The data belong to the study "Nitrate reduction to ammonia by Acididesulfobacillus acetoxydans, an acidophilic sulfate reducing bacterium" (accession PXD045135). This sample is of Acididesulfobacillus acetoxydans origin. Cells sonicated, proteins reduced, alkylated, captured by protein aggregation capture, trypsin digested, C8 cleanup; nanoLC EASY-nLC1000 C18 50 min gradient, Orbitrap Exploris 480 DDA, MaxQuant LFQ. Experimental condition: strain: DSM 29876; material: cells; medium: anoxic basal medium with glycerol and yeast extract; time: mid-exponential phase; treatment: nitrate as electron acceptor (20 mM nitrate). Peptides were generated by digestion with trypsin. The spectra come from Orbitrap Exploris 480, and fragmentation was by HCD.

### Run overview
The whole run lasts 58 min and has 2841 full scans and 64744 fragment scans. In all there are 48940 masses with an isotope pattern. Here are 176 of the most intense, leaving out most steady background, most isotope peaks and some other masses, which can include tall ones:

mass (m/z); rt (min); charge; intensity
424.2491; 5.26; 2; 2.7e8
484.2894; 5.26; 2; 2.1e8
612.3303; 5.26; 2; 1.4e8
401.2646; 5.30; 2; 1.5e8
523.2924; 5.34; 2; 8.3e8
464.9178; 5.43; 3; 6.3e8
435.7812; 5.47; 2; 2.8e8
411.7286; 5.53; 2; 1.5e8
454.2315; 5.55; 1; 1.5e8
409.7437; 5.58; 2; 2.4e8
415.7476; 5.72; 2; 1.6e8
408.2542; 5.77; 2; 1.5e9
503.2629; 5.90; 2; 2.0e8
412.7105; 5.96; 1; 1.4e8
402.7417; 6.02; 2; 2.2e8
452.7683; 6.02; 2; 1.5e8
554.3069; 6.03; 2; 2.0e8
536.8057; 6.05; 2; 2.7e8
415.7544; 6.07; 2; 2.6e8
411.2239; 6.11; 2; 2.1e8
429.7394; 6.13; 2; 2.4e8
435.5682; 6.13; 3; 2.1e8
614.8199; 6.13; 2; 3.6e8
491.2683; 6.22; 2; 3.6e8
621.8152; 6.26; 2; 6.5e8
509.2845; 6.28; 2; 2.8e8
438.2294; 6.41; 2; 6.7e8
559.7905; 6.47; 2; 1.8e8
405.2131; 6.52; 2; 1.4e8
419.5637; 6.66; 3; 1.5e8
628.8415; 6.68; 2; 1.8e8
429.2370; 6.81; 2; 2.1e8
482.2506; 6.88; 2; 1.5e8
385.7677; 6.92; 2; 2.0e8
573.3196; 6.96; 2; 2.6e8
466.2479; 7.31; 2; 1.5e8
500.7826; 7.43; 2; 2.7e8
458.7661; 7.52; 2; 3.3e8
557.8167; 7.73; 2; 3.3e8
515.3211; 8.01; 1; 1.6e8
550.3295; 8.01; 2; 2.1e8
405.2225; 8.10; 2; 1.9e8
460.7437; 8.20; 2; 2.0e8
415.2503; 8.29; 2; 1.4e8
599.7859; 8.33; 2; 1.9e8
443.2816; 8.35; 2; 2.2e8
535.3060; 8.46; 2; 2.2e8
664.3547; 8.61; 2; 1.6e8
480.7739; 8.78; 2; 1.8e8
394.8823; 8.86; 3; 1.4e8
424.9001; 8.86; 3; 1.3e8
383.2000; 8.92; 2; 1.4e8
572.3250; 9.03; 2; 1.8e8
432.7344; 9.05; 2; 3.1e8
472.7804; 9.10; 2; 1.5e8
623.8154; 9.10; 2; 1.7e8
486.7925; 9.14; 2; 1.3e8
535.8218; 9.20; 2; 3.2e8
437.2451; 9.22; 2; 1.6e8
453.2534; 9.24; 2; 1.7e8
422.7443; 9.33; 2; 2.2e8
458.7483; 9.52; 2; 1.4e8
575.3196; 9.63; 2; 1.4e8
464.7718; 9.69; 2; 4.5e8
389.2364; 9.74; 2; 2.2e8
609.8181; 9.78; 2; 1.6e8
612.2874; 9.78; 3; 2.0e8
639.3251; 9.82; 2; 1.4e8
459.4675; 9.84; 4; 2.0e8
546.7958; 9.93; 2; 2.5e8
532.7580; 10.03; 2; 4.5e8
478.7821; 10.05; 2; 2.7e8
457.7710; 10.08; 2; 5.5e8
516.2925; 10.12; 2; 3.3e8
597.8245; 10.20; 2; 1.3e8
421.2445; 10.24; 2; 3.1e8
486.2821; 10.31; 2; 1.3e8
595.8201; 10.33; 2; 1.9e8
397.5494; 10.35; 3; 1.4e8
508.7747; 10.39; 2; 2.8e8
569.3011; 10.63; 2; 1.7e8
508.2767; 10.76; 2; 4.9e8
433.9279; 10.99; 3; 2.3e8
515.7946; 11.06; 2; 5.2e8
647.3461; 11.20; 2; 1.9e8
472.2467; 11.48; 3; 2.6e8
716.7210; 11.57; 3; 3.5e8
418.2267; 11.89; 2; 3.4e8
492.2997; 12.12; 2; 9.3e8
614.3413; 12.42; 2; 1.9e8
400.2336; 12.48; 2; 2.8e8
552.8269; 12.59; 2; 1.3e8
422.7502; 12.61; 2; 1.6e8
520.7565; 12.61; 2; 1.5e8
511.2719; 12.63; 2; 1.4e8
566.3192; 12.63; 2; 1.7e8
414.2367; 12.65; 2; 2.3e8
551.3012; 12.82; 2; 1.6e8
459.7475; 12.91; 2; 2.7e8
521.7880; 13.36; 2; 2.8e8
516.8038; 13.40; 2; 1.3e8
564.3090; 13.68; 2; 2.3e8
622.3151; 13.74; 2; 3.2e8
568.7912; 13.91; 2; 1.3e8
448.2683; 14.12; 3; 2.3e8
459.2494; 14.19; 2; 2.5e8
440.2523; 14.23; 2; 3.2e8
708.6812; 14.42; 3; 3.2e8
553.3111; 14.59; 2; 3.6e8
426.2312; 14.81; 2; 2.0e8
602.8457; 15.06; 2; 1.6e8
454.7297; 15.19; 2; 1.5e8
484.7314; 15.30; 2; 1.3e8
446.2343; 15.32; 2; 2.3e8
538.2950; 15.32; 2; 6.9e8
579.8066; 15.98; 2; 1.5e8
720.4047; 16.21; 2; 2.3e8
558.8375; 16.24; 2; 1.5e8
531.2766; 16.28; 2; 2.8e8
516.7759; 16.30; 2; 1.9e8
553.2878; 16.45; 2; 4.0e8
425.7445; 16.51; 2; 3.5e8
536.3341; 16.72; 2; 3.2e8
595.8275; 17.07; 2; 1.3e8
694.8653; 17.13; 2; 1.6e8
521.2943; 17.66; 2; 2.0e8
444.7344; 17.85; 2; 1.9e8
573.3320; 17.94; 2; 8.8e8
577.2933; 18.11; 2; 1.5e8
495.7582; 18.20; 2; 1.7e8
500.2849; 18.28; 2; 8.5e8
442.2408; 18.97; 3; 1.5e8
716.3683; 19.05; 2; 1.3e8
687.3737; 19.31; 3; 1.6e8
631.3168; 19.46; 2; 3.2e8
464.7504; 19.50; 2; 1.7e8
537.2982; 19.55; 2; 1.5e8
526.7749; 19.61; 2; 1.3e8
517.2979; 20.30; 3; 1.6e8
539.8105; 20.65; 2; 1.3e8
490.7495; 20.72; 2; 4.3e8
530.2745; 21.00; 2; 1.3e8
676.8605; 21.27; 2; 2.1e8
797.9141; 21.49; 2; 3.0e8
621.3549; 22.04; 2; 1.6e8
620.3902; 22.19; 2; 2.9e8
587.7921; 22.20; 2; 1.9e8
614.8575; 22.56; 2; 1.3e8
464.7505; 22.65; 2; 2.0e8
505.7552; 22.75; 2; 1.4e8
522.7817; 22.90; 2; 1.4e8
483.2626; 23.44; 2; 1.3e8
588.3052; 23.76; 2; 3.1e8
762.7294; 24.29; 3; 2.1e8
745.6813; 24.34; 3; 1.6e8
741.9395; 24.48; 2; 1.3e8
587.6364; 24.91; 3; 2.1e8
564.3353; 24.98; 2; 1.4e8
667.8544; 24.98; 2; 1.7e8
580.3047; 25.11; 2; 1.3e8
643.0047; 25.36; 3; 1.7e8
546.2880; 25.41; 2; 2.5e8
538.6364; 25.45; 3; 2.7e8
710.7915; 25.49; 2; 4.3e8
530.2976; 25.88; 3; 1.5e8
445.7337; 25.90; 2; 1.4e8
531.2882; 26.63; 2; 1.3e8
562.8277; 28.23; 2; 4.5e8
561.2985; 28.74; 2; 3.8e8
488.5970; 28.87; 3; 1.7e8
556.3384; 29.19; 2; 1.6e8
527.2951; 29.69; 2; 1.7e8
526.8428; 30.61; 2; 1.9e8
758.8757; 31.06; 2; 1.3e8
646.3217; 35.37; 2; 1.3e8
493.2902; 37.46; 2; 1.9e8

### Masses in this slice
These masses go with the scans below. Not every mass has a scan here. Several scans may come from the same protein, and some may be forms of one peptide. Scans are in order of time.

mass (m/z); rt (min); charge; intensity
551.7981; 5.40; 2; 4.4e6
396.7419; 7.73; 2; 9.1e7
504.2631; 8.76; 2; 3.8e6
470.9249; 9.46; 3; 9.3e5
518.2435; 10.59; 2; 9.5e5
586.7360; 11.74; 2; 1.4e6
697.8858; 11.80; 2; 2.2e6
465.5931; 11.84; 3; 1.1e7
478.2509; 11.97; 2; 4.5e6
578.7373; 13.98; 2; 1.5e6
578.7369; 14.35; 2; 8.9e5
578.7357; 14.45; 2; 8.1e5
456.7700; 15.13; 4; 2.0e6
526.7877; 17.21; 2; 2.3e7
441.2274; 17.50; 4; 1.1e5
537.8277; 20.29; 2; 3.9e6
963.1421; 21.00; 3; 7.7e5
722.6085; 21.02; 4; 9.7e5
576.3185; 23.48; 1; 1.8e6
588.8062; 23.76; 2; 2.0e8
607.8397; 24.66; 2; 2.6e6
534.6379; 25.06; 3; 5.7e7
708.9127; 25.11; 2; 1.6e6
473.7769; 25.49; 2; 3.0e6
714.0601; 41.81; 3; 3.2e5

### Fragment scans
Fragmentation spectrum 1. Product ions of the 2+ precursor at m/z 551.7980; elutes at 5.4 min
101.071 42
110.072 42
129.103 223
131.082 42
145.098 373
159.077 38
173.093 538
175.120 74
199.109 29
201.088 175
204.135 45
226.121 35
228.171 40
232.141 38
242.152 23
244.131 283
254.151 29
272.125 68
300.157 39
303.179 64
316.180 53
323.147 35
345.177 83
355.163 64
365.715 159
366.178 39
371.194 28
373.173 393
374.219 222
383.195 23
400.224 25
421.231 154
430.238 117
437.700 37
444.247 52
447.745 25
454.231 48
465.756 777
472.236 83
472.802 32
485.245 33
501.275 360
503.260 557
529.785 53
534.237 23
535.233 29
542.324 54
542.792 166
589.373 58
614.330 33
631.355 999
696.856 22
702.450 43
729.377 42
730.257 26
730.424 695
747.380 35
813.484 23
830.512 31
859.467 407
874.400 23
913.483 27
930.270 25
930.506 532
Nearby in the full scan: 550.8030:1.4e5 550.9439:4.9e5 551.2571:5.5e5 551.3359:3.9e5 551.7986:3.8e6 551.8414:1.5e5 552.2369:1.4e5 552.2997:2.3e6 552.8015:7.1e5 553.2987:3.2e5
Matches:
#1 TAAEVKEAAGR	0.99
What each peak is: 145.098 is a2 | 173.093 is b2 | 175.120 is y1 | 201.088 is int. AE | 226.121 is b3-H2O | 228.171 is int. VK | 232.141 is y2 | 244.131 is b3 | 272.125 is int. AAE | 300.157 is int. AEV | 303.179 is y3 | 316.180 is y6^2 | 345.177 is a4 | 355.163 is b4-H2O | 365.715 is y7^2 | 371.194 is int. AAEV | 373.173 is b4 | 374.219 is y4 | 400.224 is int. KEAA | 421.231 is y8-H2O^2 | 430.238 is y8^2 | 454.231 is b5-H2O | 465.756 is y9^2 | 485.245 is y5-H2O | 501.275 is y10^2 | 503.260 is y5 | 542.792 is precursor-H2O^2 | 614.330 is y6-NH3 | 631.355 is y6 | 729.377 is b7 | 730.424 is y7 | 859.467 is y8 | 913.483 is y9-NH3 | 930.506 is y9

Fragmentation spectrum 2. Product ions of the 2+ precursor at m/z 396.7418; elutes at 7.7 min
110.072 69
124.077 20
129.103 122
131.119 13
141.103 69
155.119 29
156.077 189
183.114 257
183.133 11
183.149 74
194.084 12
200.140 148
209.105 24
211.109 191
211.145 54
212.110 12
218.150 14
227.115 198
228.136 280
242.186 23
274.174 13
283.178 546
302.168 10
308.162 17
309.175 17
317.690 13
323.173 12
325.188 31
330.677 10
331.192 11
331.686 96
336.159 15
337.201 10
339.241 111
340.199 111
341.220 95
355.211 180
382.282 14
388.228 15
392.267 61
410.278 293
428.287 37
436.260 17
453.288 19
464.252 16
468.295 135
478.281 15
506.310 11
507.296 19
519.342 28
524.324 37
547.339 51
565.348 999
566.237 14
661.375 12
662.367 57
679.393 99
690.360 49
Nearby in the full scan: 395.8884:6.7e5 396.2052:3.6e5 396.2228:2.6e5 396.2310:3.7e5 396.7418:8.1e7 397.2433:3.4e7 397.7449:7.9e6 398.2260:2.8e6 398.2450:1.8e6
Matches:
#1 INPLKAH	0.99
What each peak is: 110.072 is H immonium | 156.077 is y1 | 183.149 is int. PL-CO | 200.140 is a2 | 209.105 is y2-H2O | 211.109 is b2-NH3 | 211.145 is int. PL | 212.110 is b2-NH3 iso1 | 227.115 is y2 | 228.136 is b2 | 242.186 is int. LK | 283.178 is y5^2 | 308.162 is b3-NH3 | 325.188 is b3 | 331.686 is y6-NH3^2 | 337.201 is y3-H2O | 339.241 is int. PLK | 340.199 is y6^2 | 355.211 is y3 | 388.228 is precursor-NH3^2 | 410.278 is int. PLKA | 468.295 is y4 | 565.348 is y5 | 662.367 is y6-NH3 | 679.393 is y6

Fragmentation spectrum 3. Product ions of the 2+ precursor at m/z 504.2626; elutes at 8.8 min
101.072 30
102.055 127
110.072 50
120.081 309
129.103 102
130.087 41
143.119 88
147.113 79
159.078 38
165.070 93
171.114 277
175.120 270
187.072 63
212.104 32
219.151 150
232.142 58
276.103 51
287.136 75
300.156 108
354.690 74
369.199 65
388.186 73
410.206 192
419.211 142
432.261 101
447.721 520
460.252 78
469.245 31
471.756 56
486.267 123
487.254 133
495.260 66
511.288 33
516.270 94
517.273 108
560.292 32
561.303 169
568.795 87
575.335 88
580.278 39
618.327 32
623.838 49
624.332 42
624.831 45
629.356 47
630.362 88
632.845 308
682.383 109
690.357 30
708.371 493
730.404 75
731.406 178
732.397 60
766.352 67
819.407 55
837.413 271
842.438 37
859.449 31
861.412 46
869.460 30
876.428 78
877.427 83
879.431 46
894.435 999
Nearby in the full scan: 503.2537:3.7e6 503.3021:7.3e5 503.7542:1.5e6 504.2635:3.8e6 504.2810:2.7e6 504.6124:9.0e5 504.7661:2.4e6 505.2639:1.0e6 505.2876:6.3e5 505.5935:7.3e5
Matches:
#1 LGEFEREK	0.99
What each peak is: 102.055 is E immonium | 120.081 is F immonium | 129.103 is y1-H2O | 130.087 is y1-NH3 | 143.119 is a2 | 147.113 is y1 | 159.078 is int. GE-CO | 171.114 is b2 | 187.072 is int. GE | 300.156 is b3 | 354.690 is y5^2 | 410.206 is y6-H2O^2 | 419.211 is y6^2 | 432.261 is y3 | 447.721 is y7^2 | 495.260 is precursor-H2O^2 | 561.303 is y4 | 690.357 is y5-H2O | 708.371 is y5 | 819.407 is y6-H2O | 837.413 is y6 | 861.412 is b7 | 876.428 is y7-H2O | 877.427 is y7-H2O iso1 | 894.435 is y7

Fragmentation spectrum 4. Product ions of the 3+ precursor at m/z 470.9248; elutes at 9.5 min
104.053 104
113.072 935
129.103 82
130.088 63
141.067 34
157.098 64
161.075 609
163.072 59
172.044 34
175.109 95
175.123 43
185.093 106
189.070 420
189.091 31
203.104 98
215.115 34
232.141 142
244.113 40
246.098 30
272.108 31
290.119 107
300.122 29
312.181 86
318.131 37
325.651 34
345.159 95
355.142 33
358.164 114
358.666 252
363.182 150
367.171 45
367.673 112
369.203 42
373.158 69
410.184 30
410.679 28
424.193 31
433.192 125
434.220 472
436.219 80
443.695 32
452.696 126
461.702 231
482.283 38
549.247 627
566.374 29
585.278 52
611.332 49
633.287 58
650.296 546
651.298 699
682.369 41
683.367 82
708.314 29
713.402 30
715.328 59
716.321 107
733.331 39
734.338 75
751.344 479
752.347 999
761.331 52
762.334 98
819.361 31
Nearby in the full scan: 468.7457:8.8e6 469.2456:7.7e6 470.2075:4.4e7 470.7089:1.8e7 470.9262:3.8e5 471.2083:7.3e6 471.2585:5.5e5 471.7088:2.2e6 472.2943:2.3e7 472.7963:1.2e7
Matches:
#1 AGIKPVM[+15.9949]ITGDHR	0.90
What each peak is: 104.053 is M immonium | 312.181 is y2 | 410.184 is y3-NH3 | 566.374 is b6 | 585.278 is y5 | 713.402 is b7
Probable second peptide in the scan: GMTTDAMGR [z=2] - 189.070 is b2 | 232.141 is y2 | 290.119 is b3 | 363.182 is y3 | 434.220 is y4 | 549.247 is y5 | 650.296 is y6 | 751.344 is y7

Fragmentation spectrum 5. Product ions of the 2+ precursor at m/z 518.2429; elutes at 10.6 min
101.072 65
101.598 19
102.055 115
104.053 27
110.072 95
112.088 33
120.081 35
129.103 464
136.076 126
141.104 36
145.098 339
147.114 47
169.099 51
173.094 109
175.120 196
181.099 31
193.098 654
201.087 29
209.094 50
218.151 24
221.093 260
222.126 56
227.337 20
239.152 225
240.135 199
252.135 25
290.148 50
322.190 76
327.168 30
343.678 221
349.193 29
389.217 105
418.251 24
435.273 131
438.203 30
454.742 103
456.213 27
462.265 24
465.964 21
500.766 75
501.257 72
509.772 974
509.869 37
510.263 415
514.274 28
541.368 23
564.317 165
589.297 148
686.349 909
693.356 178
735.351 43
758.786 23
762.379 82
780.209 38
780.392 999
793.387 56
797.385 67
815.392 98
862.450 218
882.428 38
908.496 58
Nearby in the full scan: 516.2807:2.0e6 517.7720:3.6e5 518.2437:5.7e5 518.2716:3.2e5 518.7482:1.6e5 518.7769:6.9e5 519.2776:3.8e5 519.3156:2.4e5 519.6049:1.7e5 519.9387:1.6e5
Matches:
#1 GYEPAEVDR	0.99
What each peak is: 102.055 is E immonium | 112.088 is R-NH3 immonium | 136.076 is Y immonium | 175.120 is y1 | 193.098 is a2 | 221.093 is b2 | 290.148 is y2 | 343.678 is y6^2 | 389.217 is y3 | 589.297 is y5 | 686.349 is y6 | 797.385 is y7-H2O | 815.392 is y7

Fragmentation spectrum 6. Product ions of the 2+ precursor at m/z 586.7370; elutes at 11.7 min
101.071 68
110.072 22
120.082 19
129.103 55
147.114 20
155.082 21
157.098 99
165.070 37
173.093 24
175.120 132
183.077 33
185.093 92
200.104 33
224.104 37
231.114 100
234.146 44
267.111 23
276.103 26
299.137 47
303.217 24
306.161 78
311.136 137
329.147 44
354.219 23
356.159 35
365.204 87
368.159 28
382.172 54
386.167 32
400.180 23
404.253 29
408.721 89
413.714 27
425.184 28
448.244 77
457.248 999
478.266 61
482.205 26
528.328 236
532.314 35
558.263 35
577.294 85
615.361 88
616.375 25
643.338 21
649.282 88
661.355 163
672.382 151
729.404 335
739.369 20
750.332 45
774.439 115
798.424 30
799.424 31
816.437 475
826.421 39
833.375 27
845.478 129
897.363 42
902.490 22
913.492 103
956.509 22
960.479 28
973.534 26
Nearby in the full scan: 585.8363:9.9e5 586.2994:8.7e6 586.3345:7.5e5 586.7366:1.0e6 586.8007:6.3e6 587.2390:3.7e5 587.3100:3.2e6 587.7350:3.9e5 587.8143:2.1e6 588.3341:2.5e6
Matches:
#1 M[+15.9949]QM[+15.9949]TPMDMR	0.90
What each peak is: 101.071 is Q immonium | 175.120 is y1 | 276.103 is b2 | 306.161 is y2 | 649.282 is y5 | 750.332 is y6 | 897.363 is y7
Probable second peptide in the scan: EAQAIEQAVSK [z=2] - 147.114 is y1 | 234.146 is y2 | 329.147 is b3 | 404.253 is y4 | 532.314 is y5 | 661.355 is y6 | 774.439 is y7 | 845.478 is y8 | 973.534 is y9

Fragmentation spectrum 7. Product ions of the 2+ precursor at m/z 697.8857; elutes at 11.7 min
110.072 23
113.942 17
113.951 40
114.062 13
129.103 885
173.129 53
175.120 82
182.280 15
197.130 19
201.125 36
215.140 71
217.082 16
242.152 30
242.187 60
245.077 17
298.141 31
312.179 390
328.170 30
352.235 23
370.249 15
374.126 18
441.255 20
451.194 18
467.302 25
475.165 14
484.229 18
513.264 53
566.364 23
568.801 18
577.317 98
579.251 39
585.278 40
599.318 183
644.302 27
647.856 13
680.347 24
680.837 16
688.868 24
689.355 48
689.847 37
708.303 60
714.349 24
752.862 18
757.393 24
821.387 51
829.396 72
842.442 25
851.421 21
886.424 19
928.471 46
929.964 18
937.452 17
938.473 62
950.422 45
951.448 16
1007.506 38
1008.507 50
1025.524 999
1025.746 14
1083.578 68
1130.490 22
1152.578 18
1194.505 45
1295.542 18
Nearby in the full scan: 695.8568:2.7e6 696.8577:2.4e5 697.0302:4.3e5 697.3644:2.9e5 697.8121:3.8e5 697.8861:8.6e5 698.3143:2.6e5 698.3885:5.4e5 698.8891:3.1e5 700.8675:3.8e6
Relative to scan 4, this peptide measures about 16.00 Da lighter. Recurring here: scan 4's b6, y2 and y5.
Matches:
#1 AGIKPVMITGDHR	0.99
What each peak is: 110.072 is H immonium | 175.120 is y1 | 197.130 is int. PV | 215.140 is int. IT | 242.152 is b3 | 242.187 is int. IK | 312.179 is y2 | 328.170 is int. PVM | 352.235 is b4-H2O | 370.249 is b4 | 441.255 is int. PVMI | 467.302 is b5 | 484.229 is y4 | 513.264 is y9^2 | 566.364 is b6 | 568.801 is y10-NH3^2 | 577.317 is y10^2 | 585.278 is y5 | 680.347 is y6-H2O | 688.868 is precursor-H2O^2 | 829.396 is y7 | 928.471 is y8 | 1007.506 is y9-H2O | 1008.507 is y9-NH3 | 1025.524 is y9 | 1083.578 is b11
Probable second peptide in the scan: VTDEELEQM[+15.9949]ER [z=2] - 201.125 is b2 | 708.303 is y5 | 821.387 is y6 | 1194.505 is y9 | 1295.542 is y10

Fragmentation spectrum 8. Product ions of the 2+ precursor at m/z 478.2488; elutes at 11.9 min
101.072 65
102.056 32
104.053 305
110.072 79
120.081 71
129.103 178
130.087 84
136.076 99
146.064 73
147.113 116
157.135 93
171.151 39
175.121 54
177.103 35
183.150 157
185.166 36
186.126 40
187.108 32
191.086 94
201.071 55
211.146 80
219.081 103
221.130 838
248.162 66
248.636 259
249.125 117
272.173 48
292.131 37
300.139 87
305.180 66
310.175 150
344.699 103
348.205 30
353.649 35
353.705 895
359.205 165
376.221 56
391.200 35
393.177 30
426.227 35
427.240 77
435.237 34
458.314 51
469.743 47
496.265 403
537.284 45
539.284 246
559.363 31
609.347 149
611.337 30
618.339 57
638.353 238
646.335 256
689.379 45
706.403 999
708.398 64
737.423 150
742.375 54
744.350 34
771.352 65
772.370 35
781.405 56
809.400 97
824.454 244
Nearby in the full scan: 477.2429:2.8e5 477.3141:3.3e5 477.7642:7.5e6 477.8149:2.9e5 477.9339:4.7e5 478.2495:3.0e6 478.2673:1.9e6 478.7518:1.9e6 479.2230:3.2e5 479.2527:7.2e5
Matches:
#1 MSVVYQTK	0.90
What each peak is: 101.072 is Q immonium | 104.053 is M immonium | 129.103 is y1-H2O | 130.087 is y1-NH3 | 136.076 is Y immonium | 147.113 is y1 | 191.086 is a2 | 201.071 is b2-H2O | 219.081 is b2 | 248.162 is y2 | 300.139 is b3-H2O | 376.221 is y3 | 391.200 is int. VYQ | 393.177 is int. YQT | 469.743 is precursor-NH3^2 | 539.284 is y4 | 638.353 is y5 | 737.423 is y6 | 824.454 is y7
Probable second peptide in the scan: TFPLHSPR [z=2] - 175.121 is y1 | 249.125 is b2 | 272.173 is y2 | 359.205 is y3 | 496.265 is y4 | 609.347 is y5 | 706.403 is y6

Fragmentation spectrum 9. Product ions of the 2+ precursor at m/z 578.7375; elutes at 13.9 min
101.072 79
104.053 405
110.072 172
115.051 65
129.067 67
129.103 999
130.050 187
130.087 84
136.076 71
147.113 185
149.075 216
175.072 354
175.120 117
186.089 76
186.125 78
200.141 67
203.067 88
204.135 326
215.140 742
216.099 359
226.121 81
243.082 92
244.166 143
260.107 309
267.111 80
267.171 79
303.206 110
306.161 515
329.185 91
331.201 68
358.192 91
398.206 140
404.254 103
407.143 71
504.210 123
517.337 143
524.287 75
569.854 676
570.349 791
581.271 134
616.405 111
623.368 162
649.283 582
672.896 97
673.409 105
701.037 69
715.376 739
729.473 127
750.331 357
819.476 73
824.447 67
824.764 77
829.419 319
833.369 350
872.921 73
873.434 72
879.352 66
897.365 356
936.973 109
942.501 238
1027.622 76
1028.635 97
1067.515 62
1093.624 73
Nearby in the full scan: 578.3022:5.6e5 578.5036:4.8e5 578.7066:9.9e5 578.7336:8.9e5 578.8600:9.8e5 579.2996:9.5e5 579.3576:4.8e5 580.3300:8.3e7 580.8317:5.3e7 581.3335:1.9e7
Against scan 6, the neutral mass is about 16.00 Da lighter. The peaks in common include that scan's y1, y2, y5, y6 and y7. Shifted by that mass: scan 6's b2 to 260.107.
Matches:
#1 MQM[+15.9949]TPMDMR	0.99
What each peak is: 101.072 is Q immonium | 104.053 is M immonium | 175.120 is y1 | 243.082 is b2-NH3 | 260.107 is b2 | 306.161 is y2 | 407.143 is b3 | 504.210 is y8-H2O^2 | 649.283 is y5 | 750.331 is y6 | 833.369 is y7-CH4SO | 879.352 is y7-H2O | 897.365 is y7
Probable second peptide in the scan: QGNKLVLTVGK [z=2] - 147.113 is y1 | 186.089 is b2 | 204.135 is y2 | 303.206 is y3 | 404.254 is y4 | 517.337 is y5 | 616.405 is y6

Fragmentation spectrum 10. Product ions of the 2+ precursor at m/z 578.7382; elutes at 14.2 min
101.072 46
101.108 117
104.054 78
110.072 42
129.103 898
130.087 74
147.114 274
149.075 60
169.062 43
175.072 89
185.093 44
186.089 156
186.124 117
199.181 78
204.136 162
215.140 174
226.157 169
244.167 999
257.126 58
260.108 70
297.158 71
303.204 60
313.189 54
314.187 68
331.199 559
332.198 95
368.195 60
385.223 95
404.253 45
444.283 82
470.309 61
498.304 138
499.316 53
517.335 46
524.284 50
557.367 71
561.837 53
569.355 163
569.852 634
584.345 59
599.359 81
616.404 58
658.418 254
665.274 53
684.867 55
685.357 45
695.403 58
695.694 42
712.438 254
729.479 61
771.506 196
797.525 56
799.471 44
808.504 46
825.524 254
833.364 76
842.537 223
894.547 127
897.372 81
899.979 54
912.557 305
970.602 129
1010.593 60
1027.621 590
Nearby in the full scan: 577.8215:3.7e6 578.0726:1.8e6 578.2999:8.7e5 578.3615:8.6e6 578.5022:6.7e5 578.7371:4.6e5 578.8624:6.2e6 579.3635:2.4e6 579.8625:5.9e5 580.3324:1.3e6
Matches:
#1 MQMTPMDM[+15.9949]R	0.45
#2 MQMTPM[+15.9949]DMR	0.40
What each peak is under the best match: 101.072 is Q immonium | 104.054 is M immonium | 260.108 is b2 | 665.274 is y5 | 833.364 is y7-CH4SO | 897.372 is y7
Probable second peptide in the scan: KGQAITLISPK [z=2] - 147.114 is y1 | 186.124 is b2 | 244.167 is y2 | 331.199 is y3 | 444.283 is y4 | 498.304 is b5 | 557.367 is y5 | 658.418 is y6 | 712.438 is b7 | 825.524 is b8 | 842.537 is y8 | 912.557 is b9 | 1027.621 is y10

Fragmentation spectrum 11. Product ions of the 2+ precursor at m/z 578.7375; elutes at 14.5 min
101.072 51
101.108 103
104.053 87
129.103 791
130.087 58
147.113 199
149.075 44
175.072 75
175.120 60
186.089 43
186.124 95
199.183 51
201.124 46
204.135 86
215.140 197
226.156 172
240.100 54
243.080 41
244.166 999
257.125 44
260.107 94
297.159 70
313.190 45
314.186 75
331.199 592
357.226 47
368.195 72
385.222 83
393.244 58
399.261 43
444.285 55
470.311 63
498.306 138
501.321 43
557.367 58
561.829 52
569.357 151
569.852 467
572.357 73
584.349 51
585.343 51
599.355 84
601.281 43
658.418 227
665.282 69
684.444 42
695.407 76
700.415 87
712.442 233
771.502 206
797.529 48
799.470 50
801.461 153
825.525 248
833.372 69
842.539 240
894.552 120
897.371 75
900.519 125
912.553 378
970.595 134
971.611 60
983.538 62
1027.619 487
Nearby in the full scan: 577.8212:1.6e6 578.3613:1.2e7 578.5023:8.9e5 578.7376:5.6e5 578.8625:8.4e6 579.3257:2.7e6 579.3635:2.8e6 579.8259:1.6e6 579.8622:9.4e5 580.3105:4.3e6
Matches:
#1 MQMTPMDM[+15.9949]R	0.45
#2 MQMTPM[+15.9949]DMR	0.35
#3 MQM[+15.9949]TPMDMR	0.10
What each peak is under the best match: 101.072 is Q immonium | 104.053 is M immonium | 175.120 is y1 | 243.080 is b2-NH3 | 260.107 is b2 | 601.281 is y5-CH4SO | 665.282 is y5 | 897.371 is y7
Probable second peptide in the scan: KGQAITLISPK [z=2] - 147.113 is y1 | 186.124 is b2 | 244.166 is y2 | 331.199 is y3 | 385.222 is b4 | 444.285 is y4 | 498.306 is b5 | 557.367 is y5 | 599.355 is b6 | 658.418 is y6 | 771.502 is y7 | 825.525 is b8 | 842.539 is y8 | 912.553 is b9 | 970.595 is y9 | 1027.619 is y10

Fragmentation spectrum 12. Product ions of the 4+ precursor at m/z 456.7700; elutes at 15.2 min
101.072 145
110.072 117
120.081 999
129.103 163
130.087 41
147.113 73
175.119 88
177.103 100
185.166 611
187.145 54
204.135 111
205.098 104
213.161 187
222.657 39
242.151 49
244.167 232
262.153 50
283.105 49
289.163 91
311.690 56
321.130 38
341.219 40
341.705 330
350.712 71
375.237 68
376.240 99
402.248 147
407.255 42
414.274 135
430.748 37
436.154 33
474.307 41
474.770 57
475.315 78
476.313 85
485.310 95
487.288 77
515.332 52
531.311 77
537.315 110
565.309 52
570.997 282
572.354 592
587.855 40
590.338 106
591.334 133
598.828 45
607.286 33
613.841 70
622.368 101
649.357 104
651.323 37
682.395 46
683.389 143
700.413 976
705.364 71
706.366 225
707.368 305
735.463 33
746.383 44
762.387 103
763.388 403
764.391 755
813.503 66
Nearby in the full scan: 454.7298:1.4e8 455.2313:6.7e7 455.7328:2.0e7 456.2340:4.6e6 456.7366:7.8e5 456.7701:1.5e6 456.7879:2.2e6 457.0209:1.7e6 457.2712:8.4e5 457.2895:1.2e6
Matches:
#1 ITYRADKAGIIHAPIGK	0.90
What each peak is: 110.072 is H immonium | 129.103 is y1-H2O | 130.087 is y1-NH3 | 147.113 is y1 | 187.145 is a2 | 204.135 is y2 | 311.690 is y6^2 | 414.274 is y4 | 485.310 is y5 | 537.315 is y15^3 | 570.997 is y16^3 | 622.368 is y6 | 735.463 is y7
Probable second peptide in the scan: VIQGIINR [z=2] - 175.119 is y1 | 213.161 is b2 | 289.163 is y2 | 341.219 is b3 | 402.248 is y3 | 515.332 is y4 | 572.354 is y5 | 700.413 is y6 | 813.503 is y7

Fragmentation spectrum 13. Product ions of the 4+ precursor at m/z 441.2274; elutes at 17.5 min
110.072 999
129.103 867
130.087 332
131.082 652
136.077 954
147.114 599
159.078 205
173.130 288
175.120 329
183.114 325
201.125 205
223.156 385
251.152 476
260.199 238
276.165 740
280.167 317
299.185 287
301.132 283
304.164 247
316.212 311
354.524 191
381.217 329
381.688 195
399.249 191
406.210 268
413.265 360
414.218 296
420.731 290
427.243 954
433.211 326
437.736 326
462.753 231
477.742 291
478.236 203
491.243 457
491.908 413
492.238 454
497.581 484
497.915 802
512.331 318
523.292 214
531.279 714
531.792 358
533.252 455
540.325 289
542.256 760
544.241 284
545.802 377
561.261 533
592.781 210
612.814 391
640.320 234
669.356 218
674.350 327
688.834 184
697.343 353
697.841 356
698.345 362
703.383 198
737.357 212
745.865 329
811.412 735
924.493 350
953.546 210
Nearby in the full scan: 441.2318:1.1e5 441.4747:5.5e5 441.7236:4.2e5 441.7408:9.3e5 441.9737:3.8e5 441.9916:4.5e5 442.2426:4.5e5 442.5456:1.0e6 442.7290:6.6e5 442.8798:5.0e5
Matches: unassigned
A peptide near this m/z would explain some peaks: RAAQLYHLHLQEER [z=4] - 175.120 is y1 | 299.185 is b3 | 427.243 is b4 | 540.325 is b5 | 561.261 is y4 | 674.350 is y5 | 924.493 is y7

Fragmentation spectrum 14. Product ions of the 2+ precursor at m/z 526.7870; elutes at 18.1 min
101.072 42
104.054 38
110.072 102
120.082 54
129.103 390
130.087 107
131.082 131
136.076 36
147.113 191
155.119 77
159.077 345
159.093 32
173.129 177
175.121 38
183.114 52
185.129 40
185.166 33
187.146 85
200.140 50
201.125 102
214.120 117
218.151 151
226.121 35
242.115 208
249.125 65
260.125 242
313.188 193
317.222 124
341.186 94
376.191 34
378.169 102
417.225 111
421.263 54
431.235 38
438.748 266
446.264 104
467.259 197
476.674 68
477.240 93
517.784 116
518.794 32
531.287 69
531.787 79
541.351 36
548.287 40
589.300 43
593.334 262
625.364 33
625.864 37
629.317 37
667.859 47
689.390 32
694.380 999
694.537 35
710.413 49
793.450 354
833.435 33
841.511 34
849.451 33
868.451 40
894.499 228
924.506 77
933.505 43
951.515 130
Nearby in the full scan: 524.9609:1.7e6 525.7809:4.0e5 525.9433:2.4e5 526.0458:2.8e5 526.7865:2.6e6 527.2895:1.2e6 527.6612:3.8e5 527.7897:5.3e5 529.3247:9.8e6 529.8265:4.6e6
Matches:
#1 TGTVTFEVAK	0.99
What each peak is: 120.082 is F immonium | 129.103 is y1-H2O | 130.087 is y1-NH3 | 131.082 is a2 | 147.113 is y1 | 159.077 is b2 | 200.140 is y2-H2O | 201.125 is y2-NH3 | 218.151 is y2 | 242.115 is b3-H2O | 249.125 is int. TF | 260.125 is b3 | 317.222 is y3 | 341.186 is b4-H2O | 376.191 is int. FEV | 378.169 is int. TFE | 438.748 is y8-H2O^2 | 446.264 is y4 | 467.259 is y9-H2O^2 | 477.240 is int. VTFE | 517.784 is precursor-H2O^2 | 589.300 is b6-H2O | 593.334 is y5 | 694.380 is y6 | 793.450 is y7 | 894.499 is y8 | 933.505 is y9-H2O | 951.515 is y9

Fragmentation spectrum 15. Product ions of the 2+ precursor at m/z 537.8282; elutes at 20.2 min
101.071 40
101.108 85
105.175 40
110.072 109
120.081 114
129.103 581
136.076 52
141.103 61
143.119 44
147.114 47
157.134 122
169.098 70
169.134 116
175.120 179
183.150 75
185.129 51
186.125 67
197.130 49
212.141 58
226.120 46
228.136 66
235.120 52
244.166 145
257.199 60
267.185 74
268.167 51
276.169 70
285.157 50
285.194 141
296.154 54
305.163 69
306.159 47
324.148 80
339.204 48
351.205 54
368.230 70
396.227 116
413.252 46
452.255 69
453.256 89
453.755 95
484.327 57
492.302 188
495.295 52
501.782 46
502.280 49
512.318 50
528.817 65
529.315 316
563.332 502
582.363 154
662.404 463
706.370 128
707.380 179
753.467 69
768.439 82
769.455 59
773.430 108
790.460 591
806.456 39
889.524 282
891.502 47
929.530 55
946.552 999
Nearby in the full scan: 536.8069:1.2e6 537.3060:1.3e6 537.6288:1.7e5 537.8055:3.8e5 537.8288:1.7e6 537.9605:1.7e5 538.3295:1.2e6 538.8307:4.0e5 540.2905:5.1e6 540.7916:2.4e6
Matches:
#1 KGVQVAGLFR	0.99
What each peak is: 101.071 is Q immonium | 101.108 is a1 | 120.081 is F immonium | 169.098 is b2-NH3 | 175.120 is y1 | 186.125 is b2 | 228.136 is int. VQ | 257.199 is a3 | 267.185 is b3-H2O | 268.167 is b3-NH3 | 285.157 is int. GVQ | 285.194 is b3 | 305.163 is y2-NH3 | 368.230 is b8-H2O^2 | 396.227 is b4-NH3 | 413.252 is b4 | 484.327 is a5 | 492.302 is y4 | 495.295 is b5-NH3 | 512.318 is b5 | 528.817 is precursor-H2O^2 | 529.315 is precursor-NH3^2 | 563.332 is y5 | 662.404 is y6 | 753.467 is b8 | 773.430 is y7-NH3 | 790.460 is y7 | 889.524 is y8 | 929.530 is y9-NH3 | 946.552 is y9

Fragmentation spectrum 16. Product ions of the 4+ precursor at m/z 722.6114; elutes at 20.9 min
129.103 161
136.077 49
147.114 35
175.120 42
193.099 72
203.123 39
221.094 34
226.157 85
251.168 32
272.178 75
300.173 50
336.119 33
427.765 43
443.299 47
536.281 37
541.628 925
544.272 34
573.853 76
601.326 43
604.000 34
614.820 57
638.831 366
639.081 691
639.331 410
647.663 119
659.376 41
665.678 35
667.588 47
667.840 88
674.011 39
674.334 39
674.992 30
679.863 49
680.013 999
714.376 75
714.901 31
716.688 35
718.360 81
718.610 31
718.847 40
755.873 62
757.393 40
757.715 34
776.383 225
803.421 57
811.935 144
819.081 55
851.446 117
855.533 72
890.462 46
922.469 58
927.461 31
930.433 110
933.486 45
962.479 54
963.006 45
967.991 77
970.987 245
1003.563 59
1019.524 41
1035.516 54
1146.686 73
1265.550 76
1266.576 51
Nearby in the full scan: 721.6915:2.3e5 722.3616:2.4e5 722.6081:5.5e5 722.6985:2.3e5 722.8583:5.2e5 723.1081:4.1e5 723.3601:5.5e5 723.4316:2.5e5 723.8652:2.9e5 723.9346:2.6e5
Matches:
#1 GYDPKGEFQGADPEQEREPLREALR	0.90
What each peak is: 136.077 is Y immonium | 175.120 is y1 | 193.099 is a2 | 221.094 is b2 | 336.119 is b3 | 427.765 is y7^2 | 541.628 is y13^3 | 638.831 is y22^4 | 639.081 is y22^4 iso1 | 639.331 is y22^4 iso2 | 667.588 is y23^4 | 667.840 is y23^4 iso1 | 714.376 is y18^3 | 718.360 is precursor-NH3^4 | 718.610 is precursor-NH3^4 iso1 | 776.383 is y20^3 | 803.421 is y13-NH3^2 | 811.935 is y13^2 | 819.081 is y21^3 | 851.446 is y22^3 | 933.486 is y16^2 | 1265.550 is b12

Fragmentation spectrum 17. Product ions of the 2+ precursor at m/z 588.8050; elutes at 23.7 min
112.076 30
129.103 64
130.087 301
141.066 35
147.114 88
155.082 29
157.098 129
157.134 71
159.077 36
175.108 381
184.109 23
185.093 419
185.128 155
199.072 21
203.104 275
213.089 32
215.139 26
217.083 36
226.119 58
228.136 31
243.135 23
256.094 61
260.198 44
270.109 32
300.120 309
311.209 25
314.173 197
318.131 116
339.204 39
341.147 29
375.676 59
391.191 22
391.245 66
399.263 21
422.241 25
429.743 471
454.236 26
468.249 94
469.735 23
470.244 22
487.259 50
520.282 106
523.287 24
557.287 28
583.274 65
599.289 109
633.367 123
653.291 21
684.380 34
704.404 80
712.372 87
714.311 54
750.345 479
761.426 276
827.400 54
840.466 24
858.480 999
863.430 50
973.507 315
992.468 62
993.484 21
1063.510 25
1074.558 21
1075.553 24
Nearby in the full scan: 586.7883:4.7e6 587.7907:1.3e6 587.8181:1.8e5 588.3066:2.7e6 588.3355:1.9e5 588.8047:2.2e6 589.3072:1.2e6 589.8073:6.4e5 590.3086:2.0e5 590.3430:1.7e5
Matches:
#1 LAEIPFDSER	0.90
What each peak is: 157.134 is a2 | 185.128 is b2 | 314.173 is b3 | 375.676 is y6^2 | 391.191 is y3 | 653.291 is y5 | 750.345 is y6 | 863.430 is y7 | 992.468 is y8 | 1063.510 is y9
Probable second peptide in the scan: TTDPGALEMLK [z=2] - 147.114 is y1 | 203.104 is b2 | 260.198 is y2 | 318.131 is b3 | 520.282 is y4 | 633.367 is y5 | 704.404 is y6 | 761.426 is y7 | 858.480 is y8 | 973.507 is y9 | 1074.558 is y10

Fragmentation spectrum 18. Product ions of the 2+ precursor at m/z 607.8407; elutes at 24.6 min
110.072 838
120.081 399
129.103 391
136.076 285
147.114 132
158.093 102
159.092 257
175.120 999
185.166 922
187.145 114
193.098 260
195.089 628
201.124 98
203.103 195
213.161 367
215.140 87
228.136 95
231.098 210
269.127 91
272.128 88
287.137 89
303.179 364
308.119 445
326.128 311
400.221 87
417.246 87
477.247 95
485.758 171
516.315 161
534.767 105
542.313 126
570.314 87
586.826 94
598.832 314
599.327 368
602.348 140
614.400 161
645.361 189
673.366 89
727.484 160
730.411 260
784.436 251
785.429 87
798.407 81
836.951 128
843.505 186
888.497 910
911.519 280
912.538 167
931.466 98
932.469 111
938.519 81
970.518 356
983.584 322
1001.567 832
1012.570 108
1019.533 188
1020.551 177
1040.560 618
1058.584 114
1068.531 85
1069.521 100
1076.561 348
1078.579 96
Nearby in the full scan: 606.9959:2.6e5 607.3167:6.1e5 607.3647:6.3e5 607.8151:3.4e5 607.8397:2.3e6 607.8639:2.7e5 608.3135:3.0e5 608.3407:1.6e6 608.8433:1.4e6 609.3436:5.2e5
Matches:
#1 GGIWREVLER	0.99
What each peak is: 158.093 is y1-NH3 | 159.092 is W immonium | 175.120 is y1 | 228.136 is b3 | 287.137 is y2-NH3 | 400.221 is y3-NH3 | 417.246 is y3 | 485.758 is y7-NH3^2 | 516.315 is y4 | 542.313 is y8-NH3^2 | 570.314 is b5 | 598.832 is precursor-H2O^2 | 599.327 is precursor-NH3^2 | 645.361 is y5 | 784.436 is y6-NH3 | 911.519 is b8 | 970.518 is y7-NH3 | 1040.560 is b9
Probable second peptide in the scan: HGMPLFLDGAR [z=2] - 195.089 is b2 | 303.179 is y3 | 326.128 is b3 | 888.497 is y8 | 1019.533 is y9 | 1076.561 is y10

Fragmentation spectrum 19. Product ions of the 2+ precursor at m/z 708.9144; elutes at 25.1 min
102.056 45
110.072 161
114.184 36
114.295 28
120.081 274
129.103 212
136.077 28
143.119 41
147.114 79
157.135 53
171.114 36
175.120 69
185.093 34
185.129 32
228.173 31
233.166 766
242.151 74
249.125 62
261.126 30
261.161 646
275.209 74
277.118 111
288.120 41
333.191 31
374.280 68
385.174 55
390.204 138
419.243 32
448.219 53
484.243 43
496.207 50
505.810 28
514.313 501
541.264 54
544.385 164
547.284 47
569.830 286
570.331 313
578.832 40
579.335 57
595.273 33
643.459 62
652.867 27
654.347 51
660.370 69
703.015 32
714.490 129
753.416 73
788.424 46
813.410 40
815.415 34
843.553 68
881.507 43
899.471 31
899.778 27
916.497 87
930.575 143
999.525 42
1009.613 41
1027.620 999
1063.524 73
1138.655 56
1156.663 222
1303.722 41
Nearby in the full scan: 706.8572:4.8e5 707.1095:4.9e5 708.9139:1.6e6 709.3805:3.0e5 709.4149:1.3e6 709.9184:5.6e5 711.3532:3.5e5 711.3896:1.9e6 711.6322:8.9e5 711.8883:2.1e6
Matches:
#1 LFEPSEAVGIVKK	0.99
What each peak is: 102.056 is E immonium | 120.081 is F immonium | 129.103 is y1-H2O | 143.119 is int. AV-CO | 147.114 is y1 | 171.114 is int. AV | 185.093 is int. PS | 228.173 is int. VK | 233.166 is a2 | 249.125 is int. FE-CO | 261.161 is b2 | 275.209 is y2 | 277.118 is int. FE | 288.120 is int. SEA | 374.280 is y3 | 385.174 is int. PSEA | 390.204 is b3 | 484.243 is int. PSEAV | 514.313 is y10^2 | 541.264 is int. PSEAVG | 544.385 is y5 | 569.830 is y11-H2O^2 | 570.331 is y11-H2O^2 iso1 | 578.832 is y11^2 | 643.459 is y6 | 714.490 is y7 | 930.575 is y9 | 1009.613 is y10-H2O | 1027.620 is y10 | 1138.655 is y11-H2O | 1156.663 is y11 | 1303.722 is y12

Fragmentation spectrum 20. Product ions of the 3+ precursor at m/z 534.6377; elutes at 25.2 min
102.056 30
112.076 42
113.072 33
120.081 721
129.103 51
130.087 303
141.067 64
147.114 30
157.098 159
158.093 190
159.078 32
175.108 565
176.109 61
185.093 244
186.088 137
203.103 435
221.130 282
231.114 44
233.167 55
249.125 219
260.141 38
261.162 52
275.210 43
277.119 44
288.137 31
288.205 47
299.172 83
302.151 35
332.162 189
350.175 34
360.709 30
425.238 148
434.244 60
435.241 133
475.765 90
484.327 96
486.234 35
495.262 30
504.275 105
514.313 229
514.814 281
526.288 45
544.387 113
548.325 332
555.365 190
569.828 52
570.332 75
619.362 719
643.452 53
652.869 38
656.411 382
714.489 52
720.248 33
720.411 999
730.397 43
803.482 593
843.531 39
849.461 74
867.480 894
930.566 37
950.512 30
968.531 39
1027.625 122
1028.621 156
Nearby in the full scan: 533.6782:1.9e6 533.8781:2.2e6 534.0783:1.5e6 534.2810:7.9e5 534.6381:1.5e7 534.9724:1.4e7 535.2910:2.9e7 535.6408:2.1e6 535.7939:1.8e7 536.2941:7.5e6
Relative to scan 19, the neutral mass is about 185.08 Da heavier. The peaks in common include that scan's y1, y2, y5, y6, y7, y9, y10 and y10^2.
Matches:
#1 NALFEPSEAVGIVKK	0.99
What each peak is: 102.056 is E immonium | 120.081 is F immonium | 129.103 is y1-H2O | 130.087 is y1-NH3 | 147.114 is y1 | 158.093 is a2 | 186.088 is b2 | 275.210 is y2 | 299.172 is b3 | 514.313 is y10^2 | 514.814 is y10^2 iso1 | 544.387 is y5 | 569.828 is y11-H2O^2 | 643.452 is y6 | 714.489 is y7 | 843.531 is y8 | 930.566 is y9 | 1027.625 is y10 | 1028.621 is y10 iso1
Probable second peptide in the scan: TTFTALM[+15.9949]LR [z=2] - 203.103 is b2 | 288.205 is y2 | 350.175 is b3 | 435.241 is y3 | 548.325 is y4 | 619.362 is y5 | 720.411 is y6 | 867.480 is y7 | 968.531 is y8

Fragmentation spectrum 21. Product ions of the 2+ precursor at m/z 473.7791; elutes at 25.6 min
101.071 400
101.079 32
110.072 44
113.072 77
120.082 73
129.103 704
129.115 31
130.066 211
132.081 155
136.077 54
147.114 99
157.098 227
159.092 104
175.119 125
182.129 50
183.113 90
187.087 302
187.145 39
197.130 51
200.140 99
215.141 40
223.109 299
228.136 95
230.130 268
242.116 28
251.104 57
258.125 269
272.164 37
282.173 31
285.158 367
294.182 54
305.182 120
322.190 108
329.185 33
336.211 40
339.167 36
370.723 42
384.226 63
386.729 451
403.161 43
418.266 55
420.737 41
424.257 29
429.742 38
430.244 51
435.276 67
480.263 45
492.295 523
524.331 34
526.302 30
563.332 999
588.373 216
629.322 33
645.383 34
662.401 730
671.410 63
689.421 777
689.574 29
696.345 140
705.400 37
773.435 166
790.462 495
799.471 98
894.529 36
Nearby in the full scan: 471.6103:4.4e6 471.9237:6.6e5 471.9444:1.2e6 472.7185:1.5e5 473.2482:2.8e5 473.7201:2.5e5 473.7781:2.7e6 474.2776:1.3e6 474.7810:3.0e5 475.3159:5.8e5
Relative to scan 15, the neutral mass is about 128.10 Da lighter. Shared peaks include scan 15's y1, y4, y5, y6 and y7. Moved by the same mass: scan 15's b3 to 157.098 (b2 here), b4 to 285.158 (b3 here), b5 to 384.226 (b4 here).
Matches:
#1 GVQVAGLFR	0.99
What each peak is: 101.071 is Q immonium | 120.082 is F immonium | 129.103 is a2 | 129.115 is R immonium | 157.098 is b2 | 175.119 is y1 | 200.140 is int. VQ-CO | 228.136 is int. VQ | 282.173 is y5^2 | 285.158 is b3 | 322.190 is y2 | 384.226 is b4 | 435.276 is y3 | 492.295 is y4 | 563.332 is y5 | 662.401 is y6 | 773.435 is y7-NH3 | 790.462 is y7
Probable second peptide in the scan: AWTIGLGTK [z=2] - 147.114 is y1 | 258.125 is b2 | 305.182 is y3 | 418.266 is y4 | 588.373 is y6 | 689.421 is y7

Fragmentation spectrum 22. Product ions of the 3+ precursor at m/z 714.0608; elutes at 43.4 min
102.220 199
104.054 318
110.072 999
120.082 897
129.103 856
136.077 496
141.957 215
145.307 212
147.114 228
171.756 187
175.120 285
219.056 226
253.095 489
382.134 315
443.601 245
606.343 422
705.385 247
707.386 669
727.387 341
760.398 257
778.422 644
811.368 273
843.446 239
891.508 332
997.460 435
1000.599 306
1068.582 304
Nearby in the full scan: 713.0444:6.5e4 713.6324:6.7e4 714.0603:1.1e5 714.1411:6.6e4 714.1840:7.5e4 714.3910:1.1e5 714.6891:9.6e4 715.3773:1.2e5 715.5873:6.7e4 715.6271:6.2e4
Matches: unidentified

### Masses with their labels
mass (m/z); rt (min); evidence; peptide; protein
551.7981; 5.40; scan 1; TAAEVKEAAGR; DivIVA family (A0A8S0X6X7)
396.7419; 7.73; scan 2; INPLKAH; rplA
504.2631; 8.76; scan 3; LGEFEREK; Lactose phosphotransferase system repressor (A0A8S0WGI8)
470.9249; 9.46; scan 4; AGIKPVM[+15.9949]ITGDHR; P-type Ca(2+) transporter (A0A8S0W547)
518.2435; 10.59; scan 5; GYEPAEVDR; DivIVA family (A0A8S0X6X7)
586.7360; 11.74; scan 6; M[+15.9949]QM[+15.9949]TPMDMR; DivIVA family (A0A8S0X6X7)
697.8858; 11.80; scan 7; AGIKPVMITGDHR; P-type Ca(2+) transporter (A0A8S0W547)
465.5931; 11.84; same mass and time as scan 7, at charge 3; AGIKPVMITGDHR; P-type Ca(2+) transporter (A0A8S0W547)
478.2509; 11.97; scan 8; MSVVYQTK; P-type Ca(2+) transporter (A0A8S0W547)
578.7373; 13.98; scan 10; MQMTPMDM[+15.9949]R (site uncertain); DivIVA family (A0A8S0X6X7)
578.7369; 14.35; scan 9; MQM[+15.9949]TPMDMR; DivIVA family (A0A8S0X6X7)
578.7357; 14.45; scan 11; MQMTPMDM[+15.9949]R (site uncertain); DivIVA family (A0A8S0X6X7)
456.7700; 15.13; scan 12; ITYRADKAGIIHAPIGK; rplA
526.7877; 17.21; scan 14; TGTVTFEVAK; rplA
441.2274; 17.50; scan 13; no label; -
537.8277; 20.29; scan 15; KGVQVAGLFR; P-type Ca(2+) transporter (A0A8S0W547)
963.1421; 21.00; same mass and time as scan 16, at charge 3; GYDPKGEFQGADPEQEREPLREALR; P-type Ca(2+) transporter (A0A8S0W547)
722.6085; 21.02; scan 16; GYDPKGEFQGADPEQEREPLREALR; P-type Ca(2+) transporter (A0A8S0W547)
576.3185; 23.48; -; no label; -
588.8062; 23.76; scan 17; LAEIPFDSER; P-type Ca(2+) transporter (A0A8S0W547)
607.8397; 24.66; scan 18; GGIWREVLER; P-type Ca(2+) transporter (A0A8S0W547)
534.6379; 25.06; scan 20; NALFEPSEAVGIVKK; rplA
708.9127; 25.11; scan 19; LFEPSEAVGIVKK; rplA
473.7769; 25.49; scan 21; GVQVAGLFR; P-type Ca(2+) transporter (A0A8S0W547)
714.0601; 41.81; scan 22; no label; -

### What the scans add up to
- Scans 1, 5, 6, 9, 10 and 11: 3 peptides of DivIVA family (DEACI_0171, A0A8S0X6X7). These scans cover residues 1-9, 19-27 and 77-87 of its 153 residues.
- Scans 2, 12, 14, 19 and 20: 5 peptides of Large ribosomal subunit protein uL1 (rplA, A0A8S0X3I8). These scans cover residues 18-32, 142-151, 161-177 and 224-230 of its 230 residues.
- Scans 4, 7, 8, 15, 16, 17, 18 and 21: 7 peptides of P-type Ca(2+) transporter (DEACI_0138, A0A8S0W547). These scans cover residues 376-400, 413-422, 448-457, 462-471, 474-481 and 580-592 of its 930 residues.